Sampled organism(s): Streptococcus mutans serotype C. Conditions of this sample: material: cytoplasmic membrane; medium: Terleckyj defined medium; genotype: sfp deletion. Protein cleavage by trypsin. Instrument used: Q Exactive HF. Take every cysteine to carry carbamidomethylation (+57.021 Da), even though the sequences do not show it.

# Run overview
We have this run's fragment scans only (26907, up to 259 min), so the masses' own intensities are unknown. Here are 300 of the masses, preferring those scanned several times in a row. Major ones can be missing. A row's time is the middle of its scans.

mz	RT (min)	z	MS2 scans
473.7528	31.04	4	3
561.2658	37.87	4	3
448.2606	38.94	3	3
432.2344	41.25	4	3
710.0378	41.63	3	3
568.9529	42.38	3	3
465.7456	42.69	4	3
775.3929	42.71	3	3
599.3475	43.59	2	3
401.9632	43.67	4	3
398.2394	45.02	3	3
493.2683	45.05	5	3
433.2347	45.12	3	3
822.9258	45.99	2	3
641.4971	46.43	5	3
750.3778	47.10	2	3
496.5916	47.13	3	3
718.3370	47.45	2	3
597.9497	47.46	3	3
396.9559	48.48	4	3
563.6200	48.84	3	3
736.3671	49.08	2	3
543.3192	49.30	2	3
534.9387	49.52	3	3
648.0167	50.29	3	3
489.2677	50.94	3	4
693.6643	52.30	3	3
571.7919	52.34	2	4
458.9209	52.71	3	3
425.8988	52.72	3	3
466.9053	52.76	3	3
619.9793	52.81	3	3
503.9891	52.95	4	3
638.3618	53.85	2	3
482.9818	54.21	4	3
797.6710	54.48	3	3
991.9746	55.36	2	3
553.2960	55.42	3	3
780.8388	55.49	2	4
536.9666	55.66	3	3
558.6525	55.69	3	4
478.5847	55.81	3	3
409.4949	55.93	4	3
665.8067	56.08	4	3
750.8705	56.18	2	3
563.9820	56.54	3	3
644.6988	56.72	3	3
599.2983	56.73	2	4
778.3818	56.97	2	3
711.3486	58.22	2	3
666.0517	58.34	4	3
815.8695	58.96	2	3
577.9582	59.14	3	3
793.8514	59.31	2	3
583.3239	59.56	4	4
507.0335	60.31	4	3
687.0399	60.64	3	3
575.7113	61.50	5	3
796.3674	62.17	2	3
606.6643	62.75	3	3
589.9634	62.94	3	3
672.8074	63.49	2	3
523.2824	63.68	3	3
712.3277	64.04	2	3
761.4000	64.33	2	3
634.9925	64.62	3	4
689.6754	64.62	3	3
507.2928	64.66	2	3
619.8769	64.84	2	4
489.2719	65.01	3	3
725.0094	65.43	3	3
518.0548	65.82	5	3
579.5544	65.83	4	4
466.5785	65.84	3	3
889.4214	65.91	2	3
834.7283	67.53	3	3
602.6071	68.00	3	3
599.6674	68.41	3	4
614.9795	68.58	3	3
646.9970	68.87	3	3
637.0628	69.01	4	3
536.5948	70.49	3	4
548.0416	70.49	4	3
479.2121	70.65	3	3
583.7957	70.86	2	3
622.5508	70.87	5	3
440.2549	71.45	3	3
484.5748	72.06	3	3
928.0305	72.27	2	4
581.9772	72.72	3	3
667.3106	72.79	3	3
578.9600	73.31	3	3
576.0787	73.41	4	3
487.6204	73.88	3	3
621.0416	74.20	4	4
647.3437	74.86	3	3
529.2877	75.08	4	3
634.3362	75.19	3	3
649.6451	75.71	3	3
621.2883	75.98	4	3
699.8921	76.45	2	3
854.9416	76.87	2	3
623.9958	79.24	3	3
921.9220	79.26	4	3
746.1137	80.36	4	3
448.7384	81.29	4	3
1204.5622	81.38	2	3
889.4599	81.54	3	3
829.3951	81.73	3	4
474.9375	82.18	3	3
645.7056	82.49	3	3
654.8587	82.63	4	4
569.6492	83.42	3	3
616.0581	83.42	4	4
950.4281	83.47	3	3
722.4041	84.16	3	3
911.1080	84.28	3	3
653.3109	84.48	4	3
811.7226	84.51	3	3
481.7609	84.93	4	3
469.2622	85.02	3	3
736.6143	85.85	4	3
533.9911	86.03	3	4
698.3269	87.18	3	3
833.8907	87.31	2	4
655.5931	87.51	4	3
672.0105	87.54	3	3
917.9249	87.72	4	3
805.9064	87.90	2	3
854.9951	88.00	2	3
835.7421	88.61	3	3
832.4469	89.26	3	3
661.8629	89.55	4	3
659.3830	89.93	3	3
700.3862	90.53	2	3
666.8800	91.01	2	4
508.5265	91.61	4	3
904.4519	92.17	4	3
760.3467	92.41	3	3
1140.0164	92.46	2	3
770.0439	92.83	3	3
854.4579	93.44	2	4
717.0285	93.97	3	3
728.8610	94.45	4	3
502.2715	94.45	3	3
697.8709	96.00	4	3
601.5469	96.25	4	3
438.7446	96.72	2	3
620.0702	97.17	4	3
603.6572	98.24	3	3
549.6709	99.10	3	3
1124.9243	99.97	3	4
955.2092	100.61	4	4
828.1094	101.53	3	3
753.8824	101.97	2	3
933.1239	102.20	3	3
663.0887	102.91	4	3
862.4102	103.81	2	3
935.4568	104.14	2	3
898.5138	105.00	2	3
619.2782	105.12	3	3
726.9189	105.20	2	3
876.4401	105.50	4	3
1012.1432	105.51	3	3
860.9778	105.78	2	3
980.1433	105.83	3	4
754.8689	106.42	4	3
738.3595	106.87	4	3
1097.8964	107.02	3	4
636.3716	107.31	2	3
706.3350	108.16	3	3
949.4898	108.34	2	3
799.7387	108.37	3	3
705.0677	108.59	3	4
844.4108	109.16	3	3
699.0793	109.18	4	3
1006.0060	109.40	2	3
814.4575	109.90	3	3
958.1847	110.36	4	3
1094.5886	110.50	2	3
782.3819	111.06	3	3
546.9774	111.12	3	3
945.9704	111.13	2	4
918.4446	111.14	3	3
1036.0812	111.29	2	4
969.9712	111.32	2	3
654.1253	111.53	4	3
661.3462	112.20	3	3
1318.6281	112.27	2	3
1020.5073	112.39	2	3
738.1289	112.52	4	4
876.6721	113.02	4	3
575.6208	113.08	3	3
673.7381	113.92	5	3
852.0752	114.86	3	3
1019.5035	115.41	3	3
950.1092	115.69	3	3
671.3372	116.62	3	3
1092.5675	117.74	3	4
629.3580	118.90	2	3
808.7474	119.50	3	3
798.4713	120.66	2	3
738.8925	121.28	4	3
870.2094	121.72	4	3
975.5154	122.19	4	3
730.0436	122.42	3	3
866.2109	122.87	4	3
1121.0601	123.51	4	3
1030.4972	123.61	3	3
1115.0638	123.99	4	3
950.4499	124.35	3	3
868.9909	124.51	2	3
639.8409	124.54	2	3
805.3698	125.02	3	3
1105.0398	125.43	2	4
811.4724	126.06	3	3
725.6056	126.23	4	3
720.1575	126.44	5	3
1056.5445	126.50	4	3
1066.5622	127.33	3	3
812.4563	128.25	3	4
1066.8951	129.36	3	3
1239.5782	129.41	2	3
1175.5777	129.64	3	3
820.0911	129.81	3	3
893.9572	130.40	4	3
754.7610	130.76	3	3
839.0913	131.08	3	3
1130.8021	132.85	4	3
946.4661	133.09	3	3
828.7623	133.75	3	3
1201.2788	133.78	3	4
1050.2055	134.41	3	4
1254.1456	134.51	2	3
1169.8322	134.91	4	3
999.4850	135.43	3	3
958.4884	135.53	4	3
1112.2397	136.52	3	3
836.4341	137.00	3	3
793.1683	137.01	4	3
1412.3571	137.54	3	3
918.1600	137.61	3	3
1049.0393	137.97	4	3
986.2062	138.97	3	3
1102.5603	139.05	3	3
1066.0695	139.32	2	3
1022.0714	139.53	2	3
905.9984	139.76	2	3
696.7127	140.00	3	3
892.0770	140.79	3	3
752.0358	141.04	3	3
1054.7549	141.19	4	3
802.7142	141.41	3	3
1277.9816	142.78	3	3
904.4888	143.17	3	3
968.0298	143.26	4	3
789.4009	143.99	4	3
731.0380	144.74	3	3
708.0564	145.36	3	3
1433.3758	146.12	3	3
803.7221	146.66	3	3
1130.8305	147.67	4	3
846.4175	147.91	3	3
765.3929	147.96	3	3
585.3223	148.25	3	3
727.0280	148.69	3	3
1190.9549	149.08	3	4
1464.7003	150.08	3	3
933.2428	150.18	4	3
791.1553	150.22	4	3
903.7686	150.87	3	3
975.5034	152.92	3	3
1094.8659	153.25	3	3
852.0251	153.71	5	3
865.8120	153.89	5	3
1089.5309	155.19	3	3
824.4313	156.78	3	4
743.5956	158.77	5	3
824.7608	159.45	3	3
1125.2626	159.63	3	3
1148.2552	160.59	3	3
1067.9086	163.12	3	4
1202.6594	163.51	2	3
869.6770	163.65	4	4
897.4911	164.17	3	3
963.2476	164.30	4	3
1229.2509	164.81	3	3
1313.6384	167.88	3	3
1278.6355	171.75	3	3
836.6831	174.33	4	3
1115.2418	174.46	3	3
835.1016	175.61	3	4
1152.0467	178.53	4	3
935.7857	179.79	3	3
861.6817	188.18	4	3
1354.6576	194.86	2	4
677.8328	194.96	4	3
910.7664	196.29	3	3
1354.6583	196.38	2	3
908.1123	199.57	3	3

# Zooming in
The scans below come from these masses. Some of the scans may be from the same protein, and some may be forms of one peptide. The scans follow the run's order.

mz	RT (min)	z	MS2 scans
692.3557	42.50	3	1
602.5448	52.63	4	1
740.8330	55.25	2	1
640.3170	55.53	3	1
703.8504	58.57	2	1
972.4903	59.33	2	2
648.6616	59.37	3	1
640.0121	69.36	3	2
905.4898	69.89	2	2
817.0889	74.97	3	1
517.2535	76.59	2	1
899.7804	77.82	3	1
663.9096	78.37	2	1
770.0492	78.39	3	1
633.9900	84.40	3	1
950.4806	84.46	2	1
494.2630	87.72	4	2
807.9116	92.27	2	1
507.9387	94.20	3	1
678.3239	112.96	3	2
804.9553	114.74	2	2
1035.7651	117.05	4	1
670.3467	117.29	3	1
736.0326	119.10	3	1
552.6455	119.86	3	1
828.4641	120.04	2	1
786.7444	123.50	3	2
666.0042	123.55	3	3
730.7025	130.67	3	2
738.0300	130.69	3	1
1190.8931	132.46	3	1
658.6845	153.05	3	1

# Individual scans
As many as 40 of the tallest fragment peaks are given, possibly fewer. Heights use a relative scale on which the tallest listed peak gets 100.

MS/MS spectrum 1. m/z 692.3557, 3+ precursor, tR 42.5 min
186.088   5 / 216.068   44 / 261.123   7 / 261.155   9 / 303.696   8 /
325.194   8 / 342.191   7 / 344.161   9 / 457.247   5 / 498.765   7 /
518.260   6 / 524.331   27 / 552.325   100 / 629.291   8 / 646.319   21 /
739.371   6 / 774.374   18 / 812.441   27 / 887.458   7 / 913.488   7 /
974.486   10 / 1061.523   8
ID: RNAPLPYTTSSLQQDAANK (0.99)
Source protein: DNA topoisomerase 1 (topA, Q8DUD3)
Ion assignments: NA internal (186.088), PY internal (261.123), y2 (261.155), b6^2 (325.194), b3 (342.191), b8^2 (457.247), b9-18^2 (498.765), y5 (518.260), a5 (524.331), b5 (552.325), y6-17 (629.291), y6 (646.319), y7 (774.374), b7 (812.441), y8 (887.458), b8 (913.488), y9 (974.486), y10 (1061.523)

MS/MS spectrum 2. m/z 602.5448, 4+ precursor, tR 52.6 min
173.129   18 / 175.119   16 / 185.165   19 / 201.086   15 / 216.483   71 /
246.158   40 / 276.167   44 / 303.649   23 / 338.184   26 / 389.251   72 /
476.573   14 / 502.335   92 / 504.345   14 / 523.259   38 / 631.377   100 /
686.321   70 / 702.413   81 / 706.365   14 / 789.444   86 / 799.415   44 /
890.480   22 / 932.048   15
ID: SLHNAYLKN(deam)GECETSAELLTR (0.85)
Source protein: VIT family protein (IGS65_004820, A0AAX1K532)
Ion assignments: a2 (173.129), y1 (175.119), AE internal (201.086), y2 (276.167), b3 (338.184), y3 (389.251), y4 (502.335), b5 (523.259), y5 (631.377), b6 (686.321), y6 (702.413), y7 (789.444), b7 (799.415), y8 (890.480)

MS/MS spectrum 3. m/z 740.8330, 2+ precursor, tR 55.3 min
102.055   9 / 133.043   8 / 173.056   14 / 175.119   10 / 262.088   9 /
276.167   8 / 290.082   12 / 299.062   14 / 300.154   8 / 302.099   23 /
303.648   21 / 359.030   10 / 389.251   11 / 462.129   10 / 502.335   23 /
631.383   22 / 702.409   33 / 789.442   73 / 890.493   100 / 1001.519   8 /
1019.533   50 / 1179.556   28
Compared with scan 2, this peptide measures about 926.50 Da lighter. Shared peaks include that scan's y1, y2, y3, y4, y5, y6, y7 and y8.
ID: N(deam)GECETSAELLTR (0.98)
Source protein: VIT family protein (IGS65_004820, A0AAX1K532)
Ion assignments: immonium E (102.055), immonium C(cam) (133.043), b2 (173.056), y1 (175.119), EC-28 internal (262.088), y2 (276.167), EC internal (290.082), b3 (302.099), y3 (389.251), b4 (462.129), y4 (502.335), y5 (631.383), y6 (702.409), y7 (789.442), y8 (890.493), y9-18 (1001.519), y9 (1019.533), y10 (1179.556)

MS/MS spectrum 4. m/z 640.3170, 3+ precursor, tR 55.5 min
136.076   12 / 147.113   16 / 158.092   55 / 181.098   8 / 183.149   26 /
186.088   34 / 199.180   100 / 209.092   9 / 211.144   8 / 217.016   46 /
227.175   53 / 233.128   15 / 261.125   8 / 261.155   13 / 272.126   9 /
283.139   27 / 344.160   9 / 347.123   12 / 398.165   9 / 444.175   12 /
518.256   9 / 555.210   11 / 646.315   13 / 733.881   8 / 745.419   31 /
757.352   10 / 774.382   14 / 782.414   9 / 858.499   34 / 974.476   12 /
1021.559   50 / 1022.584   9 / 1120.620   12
Compared with scan 1, this peptide measures about 156.12 Da lighter. Recurring here: that scan's y2, y5, y6, y7 and y9.
ID: NAPLPYTTSSLQQDAANK (0.90)
Source protein: DNA topoisomerase 1 (topA, Q8DUD3)
Ion assignments: immonium Y (136.076), y1 (147.113), a2 (158.092), b2 (186.088), y2 (261.155), b3 (283.139), y5 (518.256), y6 (646.315), y7-17 (757.352), y7 (774.382), y9 (974.476)

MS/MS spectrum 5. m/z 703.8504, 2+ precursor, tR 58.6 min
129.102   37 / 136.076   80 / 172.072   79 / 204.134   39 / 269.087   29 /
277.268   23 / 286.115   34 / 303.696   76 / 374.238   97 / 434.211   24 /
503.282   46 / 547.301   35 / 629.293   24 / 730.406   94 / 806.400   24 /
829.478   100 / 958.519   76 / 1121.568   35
ID: NGNYEVNIEGLGK (0.99)
Source protein: DUF2207 domain-containing protein (IGS65_006605, A0AAX1K1E8)
Ion assignments: y1-18 (129.102), immonium Y (136.076), b2 (172.072), y2 (204.134), b3-17 (269.087), b3 (286.115), y4 (374.238), y5 (503.282), y7 (730.406), y8 (829.478), y9 (958.519)

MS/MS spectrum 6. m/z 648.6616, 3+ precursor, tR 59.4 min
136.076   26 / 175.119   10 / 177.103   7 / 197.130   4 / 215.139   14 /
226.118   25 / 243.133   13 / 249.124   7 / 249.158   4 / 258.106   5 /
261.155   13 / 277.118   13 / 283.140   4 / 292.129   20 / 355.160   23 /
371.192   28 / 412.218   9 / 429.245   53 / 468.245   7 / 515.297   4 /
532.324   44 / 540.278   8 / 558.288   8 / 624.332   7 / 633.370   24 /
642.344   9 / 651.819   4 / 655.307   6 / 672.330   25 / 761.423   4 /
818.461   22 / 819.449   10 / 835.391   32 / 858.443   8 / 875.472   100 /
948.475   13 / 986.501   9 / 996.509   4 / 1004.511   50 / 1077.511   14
ID: IEQIGTPQELYNEPANK (0.99)
Source protein: Sn-glycerol-3-phosphate ABC transporter ATP-binding protein UgpC (ugpC, A0AAX1K3J9)
Ion assignments: immonium Y (136.076), a2 (215.139), PQ internal (226.118), b2 (243.133), EQ internal (258.106), y2 (261.155), PAN internal (283.140), PQE internal (355.160), b3 (371.192), y4-17 (412.218), y4 (429.245), PQEL internal (468.245), y5-18 (540.278), y5 (558.288), b6-18 (624.332), b6 (642.344), y11^2 (651.819), y6-17 (655.307), y6 (672.330), y7 (835.391), y8 (948.475), y9 (1077.511)
Probable second peptide in the scan: SGFEGGQTPLFR (2+), giving y1 (175.119), b3 (292.129), y4 (532.324), y5 (633.370), y8 (875.472), y9 (1004.511)

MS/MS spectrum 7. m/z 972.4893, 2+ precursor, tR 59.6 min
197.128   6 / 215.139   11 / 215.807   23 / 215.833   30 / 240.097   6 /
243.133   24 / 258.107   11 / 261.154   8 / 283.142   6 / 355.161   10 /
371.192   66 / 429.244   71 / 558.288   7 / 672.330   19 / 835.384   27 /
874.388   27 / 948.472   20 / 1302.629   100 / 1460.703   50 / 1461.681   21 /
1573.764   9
The same neutral mass as scan 6, in a different charge state and at about the same time. Recurring here: that scan's b2, b3, y2, y4, y5, y6, y7 and y8.
ID: IEQIGTPQELYNEPANK (0.99)
Source protein: Sn-glycerol-3-phosphate ABC transporter ATP-binding protein UgpC (ugpC, A0AAX1K3J9)
Ion assignments: a2 (215.139), EQ-18 internal (240.097), b2 (243.133), EQ internal (258.107), y2 (261.154), PAN internal (283.142), PQE internal (355.161), b3 (371.192), y4 (429.244), y5 (558.288), y6 (672.330), y7 (835.384), y8 (948.472), y11 (1302.629), y13 (1460.703), y14 (1573.764)

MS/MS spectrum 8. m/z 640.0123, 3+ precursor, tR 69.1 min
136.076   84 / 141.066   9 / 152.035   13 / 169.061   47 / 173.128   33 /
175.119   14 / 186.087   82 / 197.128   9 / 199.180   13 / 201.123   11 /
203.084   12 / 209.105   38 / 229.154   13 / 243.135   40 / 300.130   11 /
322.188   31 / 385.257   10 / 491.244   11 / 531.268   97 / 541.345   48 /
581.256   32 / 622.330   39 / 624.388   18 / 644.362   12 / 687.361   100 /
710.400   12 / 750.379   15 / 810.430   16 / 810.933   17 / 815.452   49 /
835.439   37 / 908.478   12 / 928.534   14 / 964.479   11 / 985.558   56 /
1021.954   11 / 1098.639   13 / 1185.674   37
ID: GQLEAAYSLGIKPVNAMR (0.99)
Source protein: Amino acid ABC transporter permease (IGS65_005120, A0AAX1K187)
Ion assignments: immonium Y (136.076), b2-17 (169.061), SL-28 internal (173.128), y1 (175.119), b2 (186.087), PV internal (197.128), SL internal (201.123), AM internal (203.084), LE internal (243.135), y4 (491.244), y6 (687.361), y13^2 (710.400), y15^2 (810.430), y15^2 M+1 (810.933), y7 (815.452), y8 (928.534), y9 (985.558), y10 (1098.639), y11 (1185.674)

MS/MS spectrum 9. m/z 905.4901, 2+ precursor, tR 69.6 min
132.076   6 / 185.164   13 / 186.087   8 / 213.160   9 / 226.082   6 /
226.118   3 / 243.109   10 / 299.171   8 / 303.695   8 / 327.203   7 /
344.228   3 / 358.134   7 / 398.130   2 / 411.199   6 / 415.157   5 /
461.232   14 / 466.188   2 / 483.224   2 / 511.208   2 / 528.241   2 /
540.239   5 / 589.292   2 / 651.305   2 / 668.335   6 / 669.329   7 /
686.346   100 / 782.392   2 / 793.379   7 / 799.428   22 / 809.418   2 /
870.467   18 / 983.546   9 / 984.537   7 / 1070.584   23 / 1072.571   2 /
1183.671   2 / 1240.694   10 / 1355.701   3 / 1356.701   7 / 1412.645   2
ID: LVNQDGLSLALPQGQEK (0.99)
Source protein: Sn-glycerol-3-phosphate ABC transporter ATP-binding protein UgpC (ugpC, A0AAX1K3J9)
Ion assignments: a2 (185.164), QG internal (186.087), b2 (213.160), PQ internal (226.118), NQ internal (243.109), b3 (327.203), NQD internal (358.134), PQGQ internal (411.199), NQDG internal (415.157), y4 (461.232), PQGQE internal (540.239), y5 (589.292), y6-18 (668.335), y6-17 (669.329), y6 (686.346), y7-17 (782.392), y7 (799.428), b8-18 (809.418), y8 (870.467), y9 (983.546), y10 (1070.584), y11 (1183.671), y12 (1240.694), y13 (1355.701)

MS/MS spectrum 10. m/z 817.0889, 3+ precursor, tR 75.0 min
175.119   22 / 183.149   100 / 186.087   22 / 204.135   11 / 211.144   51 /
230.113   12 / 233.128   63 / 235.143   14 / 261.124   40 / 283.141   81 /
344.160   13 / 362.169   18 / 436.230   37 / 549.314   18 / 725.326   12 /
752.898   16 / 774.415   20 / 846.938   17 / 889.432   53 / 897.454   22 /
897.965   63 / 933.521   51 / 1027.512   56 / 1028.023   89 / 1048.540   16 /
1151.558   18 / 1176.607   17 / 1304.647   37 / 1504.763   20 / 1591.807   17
Relative to scan 4, the neutral mass is about 530.32 Da heavier. The peaks in common include scan 4's b2 and b3. Shifted by that mass: that scan's y6 to 1176.607 (y10 here), y9 to 1504.763 (y13 here).
ID: NAPLPYTTSSLQQDAANKINFR (0.99)
Source protein: DNA topoisomerase 1 (topA, Q8DUD3)
Ion assignments: y1 (175.119), PL-28 internal (183.149), b2 (186.087), PL internal (211.144), PY-28 internal (233.128), PY internal (261.124), b3 (283.141), PYT-18 internal (344.160), PYT internal (362.169), y3 (436.230), y4 (549.314), y13^2 (752.898), y6-17 (774.415), y15^2 (846.938), y16^2 (897.454), y8 (933.521), y18^2 (1027.512), y9 (1048.540), y10 (1176.607), y11 (1304.647), y13 (1504.763), y14 (1591.807)

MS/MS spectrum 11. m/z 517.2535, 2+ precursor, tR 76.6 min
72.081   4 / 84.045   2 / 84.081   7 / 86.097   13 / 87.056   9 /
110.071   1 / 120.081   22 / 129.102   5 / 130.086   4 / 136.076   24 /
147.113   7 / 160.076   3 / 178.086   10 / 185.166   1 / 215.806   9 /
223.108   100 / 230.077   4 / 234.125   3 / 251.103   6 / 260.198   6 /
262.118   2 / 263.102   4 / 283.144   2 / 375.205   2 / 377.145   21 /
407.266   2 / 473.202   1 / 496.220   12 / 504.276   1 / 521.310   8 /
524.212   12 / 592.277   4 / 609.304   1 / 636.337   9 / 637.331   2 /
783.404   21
ID: SYFDNFIK (0.99)
Source protein: carbonic anhydrase (IGS65_006230, A0AAX1K1F6)
Ion assignments: immonium K-17 (84.081), immonium L/I (86.097), immonium N (87.056), immonium F (120.081), y1-18 (129.102), y1-17 (130.086), immonium Y (136.076), y1 (147.113), a2 (223.108), DN internal (230.077), NF-28 internal (234.125), b2 (251.103), y2 (260.198), NF internal (262.118), FD internal (263.102), NFI internal (375.205), FDN internal (377.145), y3 (407.266), y4 (521.310), FDNF internal (524.212), y5 (636.337), y6 (783.404)

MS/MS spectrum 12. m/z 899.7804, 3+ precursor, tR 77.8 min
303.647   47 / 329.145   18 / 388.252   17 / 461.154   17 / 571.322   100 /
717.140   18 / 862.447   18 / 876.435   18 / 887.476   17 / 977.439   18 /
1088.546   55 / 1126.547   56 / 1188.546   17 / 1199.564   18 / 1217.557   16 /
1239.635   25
ID: QAEQIWHTPNLYQNSLQEEVAAK (0.60)
Source protein: Acetylornithine aminotransferase (argD, Q59928), if the peptide is right
Ion assignments: b3 (329.145), y4 (388.252), y8 (887.476), b8-17 (977.439), y10 (1088.546), b10-17 (1188.546)
Probable second peptide in the scan: SEEDVLSYASFPQQAK (2+), giving b4 (461.154), y5 (571.322), y10 (1126.547), y11 (1239.635)

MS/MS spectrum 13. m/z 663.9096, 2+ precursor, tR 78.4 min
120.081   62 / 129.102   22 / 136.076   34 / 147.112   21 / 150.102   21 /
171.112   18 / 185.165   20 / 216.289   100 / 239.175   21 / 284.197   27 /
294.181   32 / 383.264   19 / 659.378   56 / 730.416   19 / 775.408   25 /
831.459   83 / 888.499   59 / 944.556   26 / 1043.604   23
ID: GLIVLTAGTNVIR (0.99)
Source protein: Acetylornithine aminotransferase (argD, Q59928)
Ion assignments: b2 (171.112), b3 (284.197), b4 (383.264), y6 (659.378), y7 (730.416), y8 (831.459), y9 (944.556), y10 (1043.604)

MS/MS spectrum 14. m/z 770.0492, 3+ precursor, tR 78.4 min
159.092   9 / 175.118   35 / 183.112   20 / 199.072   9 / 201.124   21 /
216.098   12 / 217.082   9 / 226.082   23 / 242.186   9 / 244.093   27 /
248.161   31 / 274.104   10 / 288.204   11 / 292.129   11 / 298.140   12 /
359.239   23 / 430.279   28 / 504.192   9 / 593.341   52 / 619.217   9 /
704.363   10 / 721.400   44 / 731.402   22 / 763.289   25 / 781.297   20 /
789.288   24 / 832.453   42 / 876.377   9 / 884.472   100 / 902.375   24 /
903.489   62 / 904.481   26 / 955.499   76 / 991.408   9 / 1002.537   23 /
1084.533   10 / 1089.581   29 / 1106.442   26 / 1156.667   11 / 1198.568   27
ID: SGETEDSTIADISVATNAGQIKT (0.90)
Source protein: Enolase (eno, Q8DTS9)
Ion assignments: y2 (248.161), b3 (274.104), b5 (504.192), b6 (619.217), y7 (731.402), b8-18 (789.288), y8 (832.453), b9-18 (902.375), y9 (903.489), b10 (991.408), y11 (1089.581), b11 (1106.442)

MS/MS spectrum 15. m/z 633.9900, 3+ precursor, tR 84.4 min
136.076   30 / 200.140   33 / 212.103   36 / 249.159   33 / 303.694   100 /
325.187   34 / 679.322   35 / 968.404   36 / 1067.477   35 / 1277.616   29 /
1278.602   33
ID: NLAPNIPIVSSDNFEGGR (0.60)
Source protein: Sucrose operon repressor (scrR, Q54430), if the peptide is right
Ion assignments: a2 (200.140), PNI internal (325.187), y6 (679.322), y9 (968.404), y10 (1067.477), y12 (1277.616)

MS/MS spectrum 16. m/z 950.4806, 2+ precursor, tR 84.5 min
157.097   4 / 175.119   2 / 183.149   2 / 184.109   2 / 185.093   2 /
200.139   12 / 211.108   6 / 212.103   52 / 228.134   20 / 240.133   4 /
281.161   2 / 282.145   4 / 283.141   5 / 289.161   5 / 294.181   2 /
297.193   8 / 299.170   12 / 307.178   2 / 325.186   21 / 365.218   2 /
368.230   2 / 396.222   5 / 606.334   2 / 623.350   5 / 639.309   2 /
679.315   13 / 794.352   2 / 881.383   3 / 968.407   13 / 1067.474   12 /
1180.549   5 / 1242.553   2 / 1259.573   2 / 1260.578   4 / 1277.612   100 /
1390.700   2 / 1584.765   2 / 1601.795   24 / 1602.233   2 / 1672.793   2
ID: NLAPNIPIVSSDNFEGGR (0.99)
Source protein: Sucrose operon repressor (scrR, Q54430)
Ion assignments: y1 (175.119), PN-28 internal (184.109), a2 (200.139), b2-17 (211.108), PN internal (212.103), b2 (228.134), b3-18 (281.161), b3-17 (282.145), APN internal (283.141), y3 (289.161), b3 (299.170), PNI internal (325.186), a4 (368.230), b4 (396.222), b6 (623.350), y12^2 (639.309), y6 (679.315), y8 (881.383), y9 (968.407), y10 (1067.474), y11 (1180.549), y12-17 (1260.578), y12 (1277.612), y13 (1390.700), y15-17 (1584.765), y15 (1601.795)

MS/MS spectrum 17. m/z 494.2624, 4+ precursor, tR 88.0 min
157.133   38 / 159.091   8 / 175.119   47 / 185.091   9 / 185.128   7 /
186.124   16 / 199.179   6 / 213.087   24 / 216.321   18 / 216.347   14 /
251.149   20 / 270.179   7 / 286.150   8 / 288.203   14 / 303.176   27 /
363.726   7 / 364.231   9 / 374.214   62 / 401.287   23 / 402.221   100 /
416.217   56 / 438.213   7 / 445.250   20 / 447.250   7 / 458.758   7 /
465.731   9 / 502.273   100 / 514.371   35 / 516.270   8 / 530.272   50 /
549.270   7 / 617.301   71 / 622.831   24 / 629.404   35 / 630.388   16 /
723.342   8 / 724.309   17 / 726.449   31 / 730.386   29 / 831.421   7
ID: GDFIHDLSLEAFEVLLR (0.90)
Source protein: Diadenylate cyclase (cdaA, A0AAX1K476)
Ion assignments: y1 (175.119), y2 (288.203), y3 (401.287), y5 (629.404)

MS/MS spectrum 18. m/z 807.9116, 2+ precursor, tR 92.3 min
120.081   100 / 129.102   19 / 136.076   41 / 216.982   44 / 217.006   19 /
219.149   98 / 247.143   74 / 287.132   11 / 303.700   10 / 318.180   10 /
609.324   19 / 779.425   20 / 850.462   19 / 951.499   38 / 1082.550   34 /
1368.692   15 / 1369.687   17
ID: FVASQMTAAVFDTVK (0.99)
Source protein: DNA topoisomerase 1 (topA, Q8DUD3)
Ion assignments: immonium F (120.081), y1-18 (129.102), a2 (219.149), b2 (247.143), ASQ internal (287.132), b3 (318.180), y5 (609.324), y7 (779.425), y8 (850.462), y10 (1082.550)

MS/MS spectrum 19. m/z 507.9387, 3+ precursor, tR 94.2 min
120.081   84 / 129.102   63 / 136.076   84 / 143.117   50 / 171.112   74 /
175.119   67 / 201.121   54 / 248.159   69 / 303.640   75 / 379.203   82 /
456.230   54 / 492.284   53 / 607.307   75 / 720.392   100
ID: LAMAASSAVLDIMTK (0.90)
Source protein: Acetylornithine aminotransferase (argD, Q59928)
Ion assignments: y1-18 (129.102), y2 (248.159), y3 (379.203), y4 (492.284), y5 (607.307), y6 (720.392)

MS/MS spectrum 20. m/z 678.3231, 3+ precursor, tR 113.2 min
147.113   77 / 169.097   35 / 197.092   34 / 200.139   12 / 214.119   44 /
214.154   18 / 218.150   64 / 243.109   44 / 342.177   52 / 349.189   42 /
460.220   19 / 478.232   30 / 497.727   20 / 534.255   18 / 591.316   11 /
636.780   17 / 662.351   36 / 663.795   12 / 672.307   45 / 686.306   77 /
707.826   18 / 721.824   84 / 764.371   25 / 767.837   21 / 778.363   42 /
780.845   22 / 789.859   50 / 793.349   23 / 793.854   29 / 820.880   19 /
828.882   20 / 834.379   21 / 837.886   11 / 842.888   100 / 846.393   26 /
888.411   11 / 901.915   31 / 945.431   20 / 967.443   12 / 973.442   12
ID: VNQIGTLTETFEAIEMAK with a calcium ion in place of two protons (+37.947 Da) (unlocalised) (0.90)
Source protein: Enolase (eno, Q8DTS9)
Ion assignments: y1 (147.113), b2-17 (197.092), y2-18 (200.139), b2 (214.119), y2 (218.150), NQ internal (243.109), b3 (342.177), y3 (349.189), y4-18 (460.220), y4 (478.232), y5 (591.316), y6 (662.351), y14-18^2 (780.845), y14^2 (789.859), y15-17^2 (837.886), y15^2 (846.393), y16-17^2 (901.915), y17^2 (967.443)

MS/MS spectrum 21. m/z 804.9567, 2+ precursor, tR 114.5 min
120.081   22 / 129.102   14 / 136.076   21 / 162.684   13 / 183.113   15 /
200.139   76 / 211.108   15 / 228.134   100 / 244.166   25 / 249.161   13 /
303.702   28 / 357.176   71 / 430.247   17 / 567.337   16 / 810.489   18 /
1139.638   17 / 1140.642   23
ID: NLEILDTPGILWPK (0.90)
Source protein: Ribosome biogenesis GTPase A (SMU_993, Q8DUE2)
Ion assignments: y1-18 (129.102), a2 (200.139), b2-17 (211.108), b2 (228.134), y2 (244.166), b3 (357.176), y3 (430.247), y7 (810.489), y10 (1139.638), y10 M+1 (1140.642)

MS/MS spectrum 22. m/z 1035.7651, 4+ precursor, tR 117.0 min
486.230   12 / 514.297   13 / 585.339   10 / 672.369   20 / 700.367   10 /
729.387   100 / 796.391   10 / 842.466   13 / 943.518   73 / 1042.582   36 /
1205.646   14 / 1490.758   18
ID: LTLNKDNTATFQQDLVYDFASSYNGQYVTLGSAGNVPK (0.60)
Source protein: DUF2207 domain-containing protein (IGS65_006605, A0AAX1K1E8), if the peptide is right
Ion assignments: y5 (514.297), y6 (585.339), y7 (672.369), y8 (729.387), y9 (842.466), y10 (943.518), y11 (1042.582), y12 (1205.646)

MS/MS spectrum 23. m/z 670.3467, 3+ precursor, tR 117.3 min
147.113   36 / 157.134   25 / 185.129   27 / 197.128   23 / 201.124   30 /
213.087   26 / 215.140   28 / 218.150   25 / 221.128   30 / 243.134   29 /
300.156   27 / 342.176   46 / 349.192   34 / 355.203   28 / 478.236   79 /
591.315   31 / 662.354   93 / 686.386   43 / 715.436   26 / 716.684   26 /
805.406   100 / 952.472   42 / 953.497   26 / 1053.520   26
Compared with scan 20, this peptide measures about 23.93 Da lighter. Shared peaks include that scan's b3, y1, y2, y3, y4, y5 and y6.
ID: VNQIGTLTETFE(me)AIEMAK (0.90)
Source protein: Enolase (eno, Q8DTS9)
Ion assignments: y1 (147.113), AI-28 internal (157.134), AI internal (185.129), TL-18 internal (197.128), y2-17 (201.124), TL internal (215.140), y2 (218.150), IE internal (243.134), b3 (342.176), y3 (349.192), y4 (478.236), y5 (591.315), y6 (662.354), y7 (805.406), y8 (952.472), y9 (1053.520)

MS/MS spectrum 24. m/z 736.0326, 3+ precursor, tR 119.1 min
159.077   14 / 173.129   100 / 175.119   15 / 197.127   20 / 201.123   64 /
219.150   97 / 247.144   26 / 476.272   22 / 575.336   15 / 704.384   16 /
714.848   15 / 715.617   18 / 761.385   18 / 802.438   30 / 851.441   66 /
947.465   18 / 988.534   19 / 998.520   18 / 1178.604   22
ID: FVAGFIGSPAM(ox)NFFEVTVEK (0.90)
Source protein: Sn-glycerol-3-phosphate ABC transporter ATP-binding protein UgpC (ugpC, A0AAX1K3J9)
Ion assignments: VT-28 internal (173.129), VT internal (201.123), a2 (219.150), b2 (247.144), y4 (476.272), y5 (575.336), y6 (704.384), y7 (851.441), y8 (998.520)

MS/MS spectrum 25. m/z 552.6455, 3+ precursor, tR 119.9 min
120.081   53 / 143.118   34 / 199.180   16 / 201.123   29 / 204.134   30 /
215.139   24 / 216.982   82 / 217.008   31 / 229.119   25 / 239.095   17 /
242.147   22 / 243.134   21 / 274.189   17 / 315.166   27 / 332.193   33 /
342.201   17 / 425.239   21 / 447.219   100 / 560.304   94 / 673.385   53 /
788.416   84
ID: ELIQASLLDLIDQGK (0.99)
Source protein: DUF2207 domain-containing protein (IGS65_006605, A0AAX1K1E8)
Ion assignments: SL internal (201.123), y2 (204.134), a2 (215.139), LD internal (229.119), b2 (243.134), y3-17 (315.166), y3 (332.193), LLD internal (342.201), y4 (447.219), y5 (560.304), y6 (673.385), y7 (788.416)

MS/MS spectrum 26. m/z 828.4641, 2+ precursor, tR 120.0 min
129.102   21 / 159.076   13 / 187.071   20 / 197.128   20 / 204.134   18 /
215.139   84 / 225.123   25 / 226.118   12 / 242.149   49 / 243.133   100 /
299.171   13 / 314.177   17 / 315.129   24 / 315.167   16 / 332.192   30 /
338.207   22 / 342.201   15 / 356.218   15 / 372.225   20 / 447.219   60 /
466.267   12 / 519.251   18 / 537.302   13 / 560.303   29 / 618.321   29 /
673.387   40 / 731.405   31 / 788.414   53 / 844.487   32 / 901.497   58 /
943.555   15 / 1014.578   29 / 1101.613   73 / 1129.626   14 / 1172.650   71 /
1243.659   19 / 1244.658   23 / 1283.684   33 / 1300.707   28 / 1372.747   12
The same neutral mass as scan 25, in a different charge state and at about the same time. Shared peaks include scan 25's b2, y2, y3, y4, y5, y6 and y7.
ID: ELIQASLLDLIDQGK (0.99)
Source protein: DUF2207 domain-containing protein (IGS65_006605, A0AAX1K1E8)
Ion assignments: y1-18 (129.102), AS internal (159.076), y2 (204.134), a2 (215.139), b2-18 (225.123), IQ internal (242.149), b2 (243.133), y3-17 (315.167), y3 (332.192), b3-18 (338.207), LLD internal (342.201), b3 (356.218), y4 (447.219), b4-18 (466.267), b5-18 (537.302), y5 (560.303), y6 (673.387), y7 (788.414), y8 (901.497), y9 (1014.578), y10 (1101.613), y11 (1172.650), y12-17 (1283.684), y12 (1300.707)

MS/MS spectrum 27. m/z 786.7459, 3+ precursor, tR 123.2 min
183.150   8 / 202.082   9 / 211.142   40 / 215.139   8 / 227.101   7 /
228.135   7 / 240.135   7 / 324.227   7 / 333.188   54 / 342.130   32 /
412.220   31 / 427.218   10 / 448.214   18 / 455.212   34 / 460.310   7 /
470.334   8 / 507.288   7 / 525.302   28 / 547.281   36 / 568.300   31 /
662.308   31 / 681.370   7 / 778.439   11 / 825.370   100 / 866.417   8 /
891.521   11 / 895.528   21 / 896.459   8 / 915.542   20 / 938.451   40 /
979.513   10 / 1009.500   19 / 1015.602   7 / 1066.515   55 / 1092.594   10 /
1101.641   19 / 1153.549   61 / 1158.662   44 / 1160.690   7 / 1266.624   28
ID: NSPLIPEDIIISGAIYDVDTGR (0.99)
Source protein: carbonic anhydrase (IGS65_006230, A0AAX1K1F6)
Ion assignments: PL-28 internal (183.150), b2 (202.082), PL internal (211.142), PE internal (227.101), PLI internal (324.227), y3 (333.188), PED internal (342.130), b4 (412.220), y4 (448.214), IPED internal (455.212), b5-18 (507.288), b5 (525.302), y5 (547.281), PEDII internal (568.300), y6 (662.308), y7 (825.370), b8 (866.417), y8 (938.451), b9 (979.513), y9 (1009.500), y10 (1066.515), b10 (1092.594), y11 (1153.549), y12 (1266.624)

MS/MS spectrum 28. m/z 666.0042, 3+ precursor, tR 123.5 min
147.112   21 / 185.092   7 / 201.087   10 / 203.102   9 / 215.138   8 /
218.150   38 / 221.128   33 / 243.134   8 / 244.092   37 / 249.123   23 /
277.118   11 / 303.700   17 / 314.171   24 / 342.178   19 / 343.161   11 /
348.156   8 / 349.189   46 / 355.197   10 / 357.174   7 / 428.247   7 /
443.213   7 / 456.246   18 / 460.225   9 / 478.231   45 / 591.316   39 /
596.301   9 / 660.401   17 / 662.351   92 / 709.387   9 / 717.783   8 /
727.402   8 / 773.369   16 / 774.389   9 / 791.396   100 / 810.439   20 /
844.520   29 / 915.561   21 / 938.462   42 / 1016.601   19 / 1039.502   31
Compared with scan 23, the neutral mass is about 13.03 Da lighter. The peaks in common include that scan's y1, y2, y3, y4, y5 and y6.
ID: VN(deam)QIGTLTETFEAIEMAK (0.85); else VNQ(deam)IGTLTETFEAIEMAK (0.15)
The peaks do not settle the modification site.
Source protein: Enolase (eno, Q8DTS9)
Ion assignments, assuming the first: y1 (147.112), EA internal (201.087), TL internal (215.138), y2 (218.150), TF-28 internal (221.128), IE internal (243.134), N(deam)Q internal (244.092), TF internal (249.123), FE internal (277.118), EAI internal (314.171), b3 (343.161), FEA internal (348.156), y3 (349.189), N(deam)QI internal (357.174), a4 (428.247), EAIE internal (443.213), b4 (456.246), y4-18 (460.225), y4 (478.231), y5 (591.316), b6-18 (596.301), y6 (662.351), b7-18 (709.387), b7 (727.402), y7 (791.396), b8-18 (810.439), y8 (938.462), y9 (1039.502)

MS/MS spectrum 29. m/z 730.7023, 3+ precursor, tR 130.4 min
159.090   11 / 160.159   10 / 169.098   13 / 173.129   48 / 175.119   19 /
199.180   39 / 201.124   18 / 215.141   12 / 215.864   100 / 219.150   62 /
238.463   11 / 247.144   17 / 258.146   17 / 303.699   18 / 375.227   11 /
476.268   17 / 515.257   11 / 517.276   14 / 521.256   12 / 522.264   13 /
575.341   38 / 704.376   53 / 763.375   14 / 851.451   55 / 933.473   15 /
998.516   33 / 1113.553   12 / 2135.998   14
Compared with scan 24, this peptide measures about 15.99 Da lighter. Shared peaks include scan 24's b2, y4, y5, y6, y7 and y8.
ID: FVAGFIGSPAMNFFEVTVEK (0.90)
Source protein: Sn-glycerol-3-phosphate ABC transporter ATP-binding protein UgpC (ugpC, A0AAX1K3J9)
Ion assignments: PA internal (169.098), VT-28 internal (173.129), VT internal (201.124), a2 (219.150), b2 (247.144), y2-18 (258.146), y3 (375.227), y4 (476.268), b5 (522.264), y5 (575.341), y6 (704.376), y7 (851.451), y8 (998.516)

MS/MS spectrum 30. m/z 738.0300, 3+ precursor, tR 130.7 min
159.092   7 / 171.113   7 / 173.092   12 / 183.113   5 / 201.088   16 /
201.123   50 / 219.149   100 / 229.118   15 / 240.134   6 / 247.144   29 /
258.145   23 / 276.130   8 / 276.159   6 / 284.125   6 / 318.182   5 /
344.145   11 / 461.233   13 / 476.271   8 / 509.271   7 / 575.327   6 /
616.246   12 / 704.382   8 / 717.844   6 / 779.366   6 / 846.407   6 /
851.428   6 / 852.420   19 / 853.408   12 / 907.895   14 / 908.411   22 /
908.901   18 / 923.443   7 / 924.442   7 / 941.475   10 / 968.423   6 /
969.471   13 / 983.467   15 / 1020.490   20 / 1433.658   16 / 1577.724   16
ID: FVAGFIGSPAMNFFEVTVEK and a sodium ion in place of a proton (+21.982 Da), position not fixed by the fragments (0.40)
Source protein: Sn-glycerol-3-phosphate ABC transporter ATP-binding protein UgpC (ugpC, A0AAX1K3J9), if the peptide is right
Ion assignments: VA internal (171.113), VT-18 internal (183.113), VT internal (201.123), a2 (219.149), VE internal (229.118), b2 (247.144), y2-18 (258.145), y2 (276.159), b3 (318.182), y4 (476.271), y18^2 (983.467), y8 (1020.490), y12 (1433.658), y14 (1577.724)

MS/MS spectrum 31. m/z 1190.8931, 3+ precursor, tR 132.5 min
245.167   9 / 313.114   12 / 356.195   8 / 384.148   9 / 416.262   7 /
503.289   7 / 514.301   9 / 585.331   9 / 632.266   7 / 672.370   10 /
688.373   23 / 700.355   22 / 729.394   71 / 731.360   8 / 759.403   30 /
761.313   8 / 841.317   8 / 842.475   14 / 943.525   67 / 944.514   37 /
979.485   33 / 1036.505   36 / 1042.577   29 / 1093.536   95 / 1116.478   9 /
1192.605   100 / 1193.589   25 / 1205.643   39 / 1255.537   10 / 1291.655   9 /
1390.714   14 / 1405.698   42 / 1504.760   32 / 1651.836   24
ID: DNTATFQQDLVYDFASSYNGQYVTLGSAGNVPK (0.90)
Source protein: DUF2207 domain-containing protein (IGS65_006605, A0AAX1K1E8)
Ion assignments: b3-18 (313.114), y8-18^2 (356.195), b4-18 (384.148), y5 (514.301), y6 (585.331), b6-18 (632.266), y7 (672.370), y8 (729.394), b7-17 (761.313), y9 (842.475), y10 (943.525), y11 (1042.577), b10-18 (1116.478), y12 (1205.643), y14 (1390.714), y15 (1504.760)
Probable second peptide in the scan: LVINQPFAVTSTEGSYDVFVNVVGGGYAGQSGAIR (3+), giving y4 (416.262), y5 (503.289), y7 (688.373), y12 (1093.536), y13 (1192.605)

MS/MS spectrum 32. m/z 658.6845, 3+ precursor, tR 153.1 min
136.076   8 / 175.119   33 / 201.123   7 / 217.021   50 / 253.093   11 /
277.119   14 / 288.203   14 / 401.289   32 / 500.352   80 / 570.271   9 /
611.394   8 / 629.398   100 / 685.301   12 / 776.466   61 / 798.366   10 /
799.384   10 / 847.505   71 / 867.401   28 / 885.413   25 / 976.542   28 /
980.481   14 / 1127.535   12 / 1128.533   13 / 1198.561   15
Same neutral mass as scan 17, at another charge, but 65 min later. The peaks in common include scan 17's y1, y2, y3 and y5.
ID: GDFIHDLSLEAFEVLLR (0.99)
Source protein: Diadenylate cyclase (cdaA, A0AAX1K476)
Ion assignments: y1 (175.119), LS internal (201.123), HD internal (253.093), FE internal (277.119), y2 (288.203), y3 (401.289), y4 (500.352), b5 (570.271), y5-18 (611.394), y5 (629.398), b6 (685.301), y6 (776.466), b7 (798.366), y7 (847.505), b8-18 (867.401), b8 (885.413), y8 (976.542), b9-18 (980.481), b10 (1127.535), b10 M+1 (1128.533), b11 (1198.561)

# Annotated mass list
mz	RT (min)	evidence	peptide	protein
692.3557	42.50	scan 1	RNAPLPYTTSSLQQDAANK	topA
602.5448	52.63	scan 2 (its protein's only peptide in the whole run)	SLHNAYLKN(deam)GECETSAELLTR	VIT family protein (A0AAX1K532) (rests on one peptide)
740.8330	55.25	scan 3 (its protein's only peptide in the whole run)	N(deam)GECETSAELLTR	VIT family protein (A0AAX1K532) (rests on one peptide)
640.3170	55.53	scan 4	NAPLPYTTSSLQQDAANK	topA
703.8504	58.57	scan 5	NGNYEVNIEGLGK	DUF2207 domain-containing protein (A0AAX1K1E8)
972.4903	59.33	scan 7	IEQIGTPQELYNEPANK	ugpC
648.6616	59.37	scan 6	IEQIGTPQELYNEPANK	ugpC
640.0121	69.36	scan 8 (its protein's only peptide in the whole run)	GQLEAAYSLGIKPVNAMR	Amino acid ABC transporter permease (A0AAX1K187) (rests on one peptide)
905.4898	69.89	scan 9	LVNQDGLSLALPQGQEK	ugpC
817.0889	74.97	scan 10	NAPLPYTTSSLQQDAANKINFR	topA
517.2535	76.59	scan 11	SYFDNFIK	carbonic anhydrase (A0AAX1K1F6)
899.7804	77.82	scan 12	QAEQIWHTPNLYQNSLQEEVAAK (uncertain)	argD, if the peptide is right
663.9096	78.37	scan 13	GLIVLTAGTNVIR	argD
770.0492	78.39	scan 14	SGETEDSTIADISVATNAGQIKT	eno
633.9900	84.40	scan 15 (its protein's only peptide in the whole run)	NLAPNIPIVSSDNFEGGR (uncertain)	scrR, if the peptide is right (rests on one peptide)
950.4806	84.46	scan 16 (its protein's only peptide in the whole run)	NLAPNIPIVSSDNFEGGR	scrR (rests on one peptide)
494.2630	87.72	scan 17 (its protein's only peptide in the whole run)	GDFIHDLSLEAFEVLLR	cdaA (rests on one peptide)
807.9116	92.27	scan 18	FVASQMTAAVFDTVK	topA
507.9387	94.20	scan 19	LAMAASSAVLDIMTK	argD
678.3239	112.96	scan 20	VNQIGTLTETFEAIEMAK, carrying a calcium ion in place of two protons (+37.947 Da) at an undetermined site	eno
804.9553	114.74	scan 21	NLEILDTPGILWPK	Ribosome biogenesis GTPase A (Q8DUE2)
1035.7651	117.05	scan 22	LTLNKDNTATFQQDLVYDFASSYNGQYVTLGSAGNVPK (uncertain)	DUF2207 domain-containing protein (A0AAX1K1E8), if the peptide is right
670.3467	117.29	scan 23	VNQIGTLTETFE(me)AIEMAK	eno
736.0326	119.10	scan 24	FVAGFIGSPAM(ox)NFFEVTVEK	ugpC
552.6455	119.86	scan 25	ELIQASLLDLIDQGK	DUF2207 domain-containing protein (A0AAX1K1E8)
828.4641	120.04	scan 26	ELIQASLLDLIDQGK	DUF2207 domain-containing protein (A0AAX1K1E8)
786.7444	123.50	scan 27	NSPLIPEDIIISGAIYDVDTGR	carbonic anhydrase (A0AAX1K1F6)
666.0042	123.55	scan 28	VN(deam)QIGTLTETFEAIEMAK (site uncertain)	eno
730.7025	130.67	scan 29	FVAGFIGSPAMNFFEVTVEK	ugpC
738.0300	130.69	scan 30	FVAGFIGSPAMNFFEVTVEK plus a sodium ion in place of a proton (+21.982 Da), site not determined (only a guess)	ugpC, if the peptide is right
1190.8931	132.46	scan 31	DNTATFQQDLVYDFASSYNGQYVTLGSAGNVPK	DUF2207 domain-containing protein (A0AAX1K1E8)
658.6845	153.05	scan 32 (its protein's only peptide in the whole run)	GDFIHDLSLEAFEVLLR	cdaA (rests on one peptide)

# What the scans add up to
- Scans 1, 4, 10 and 18: 4 peptides of DNA topoisomerase 1 (topA, Q8DUD3). These scans cover residues 266-288 and 395-409 of its 705 residues.
- Scans 2 and 3: 2 peptides of VIT family protein (IGS65_004820, A0AAX1K532). These scans cover residues 109-129 of its 239 residues.
- Scans 5, 25, 26 and 31: 3 peptides of DUF2207 domain-containing protein (IGS65_006605, A0AAX1K1E8). These scans cover residues 41-73, 193-205 and 329-343 of its 633 residues. Scan 22 may belong here too.
- Scans 6, 7, 9, 24 and 29: 3 peptides of Sn-glycerol-3-phosphate ABC transporter ATP-binding protein UgpC (ugpC, A0AAX1K3J9). These scans cover residues 224-260 and 263-279 of its 377 residues. Scan 30 may belong here too.
- Scans 11 and 27: 2 peptides of carbonic anhydrase (IGS65_006230, A0AAX1K1F6). These scans cover residues 2-9 and 138-159 of its 164 residues.
- Scans 13 and 19: 2 peptides of Acetylornithine aminotransferase (argD, Q59928). These scans cover residues 269-283 and 340-352 of its 379 residues. Scan 12 may belong here too.
- Scans 14, 20, 23 and 28: 2 peptides of Enolase (eno, Q8DTS9). These scans cover residues 342-359 and 371-393 of its 432 residues.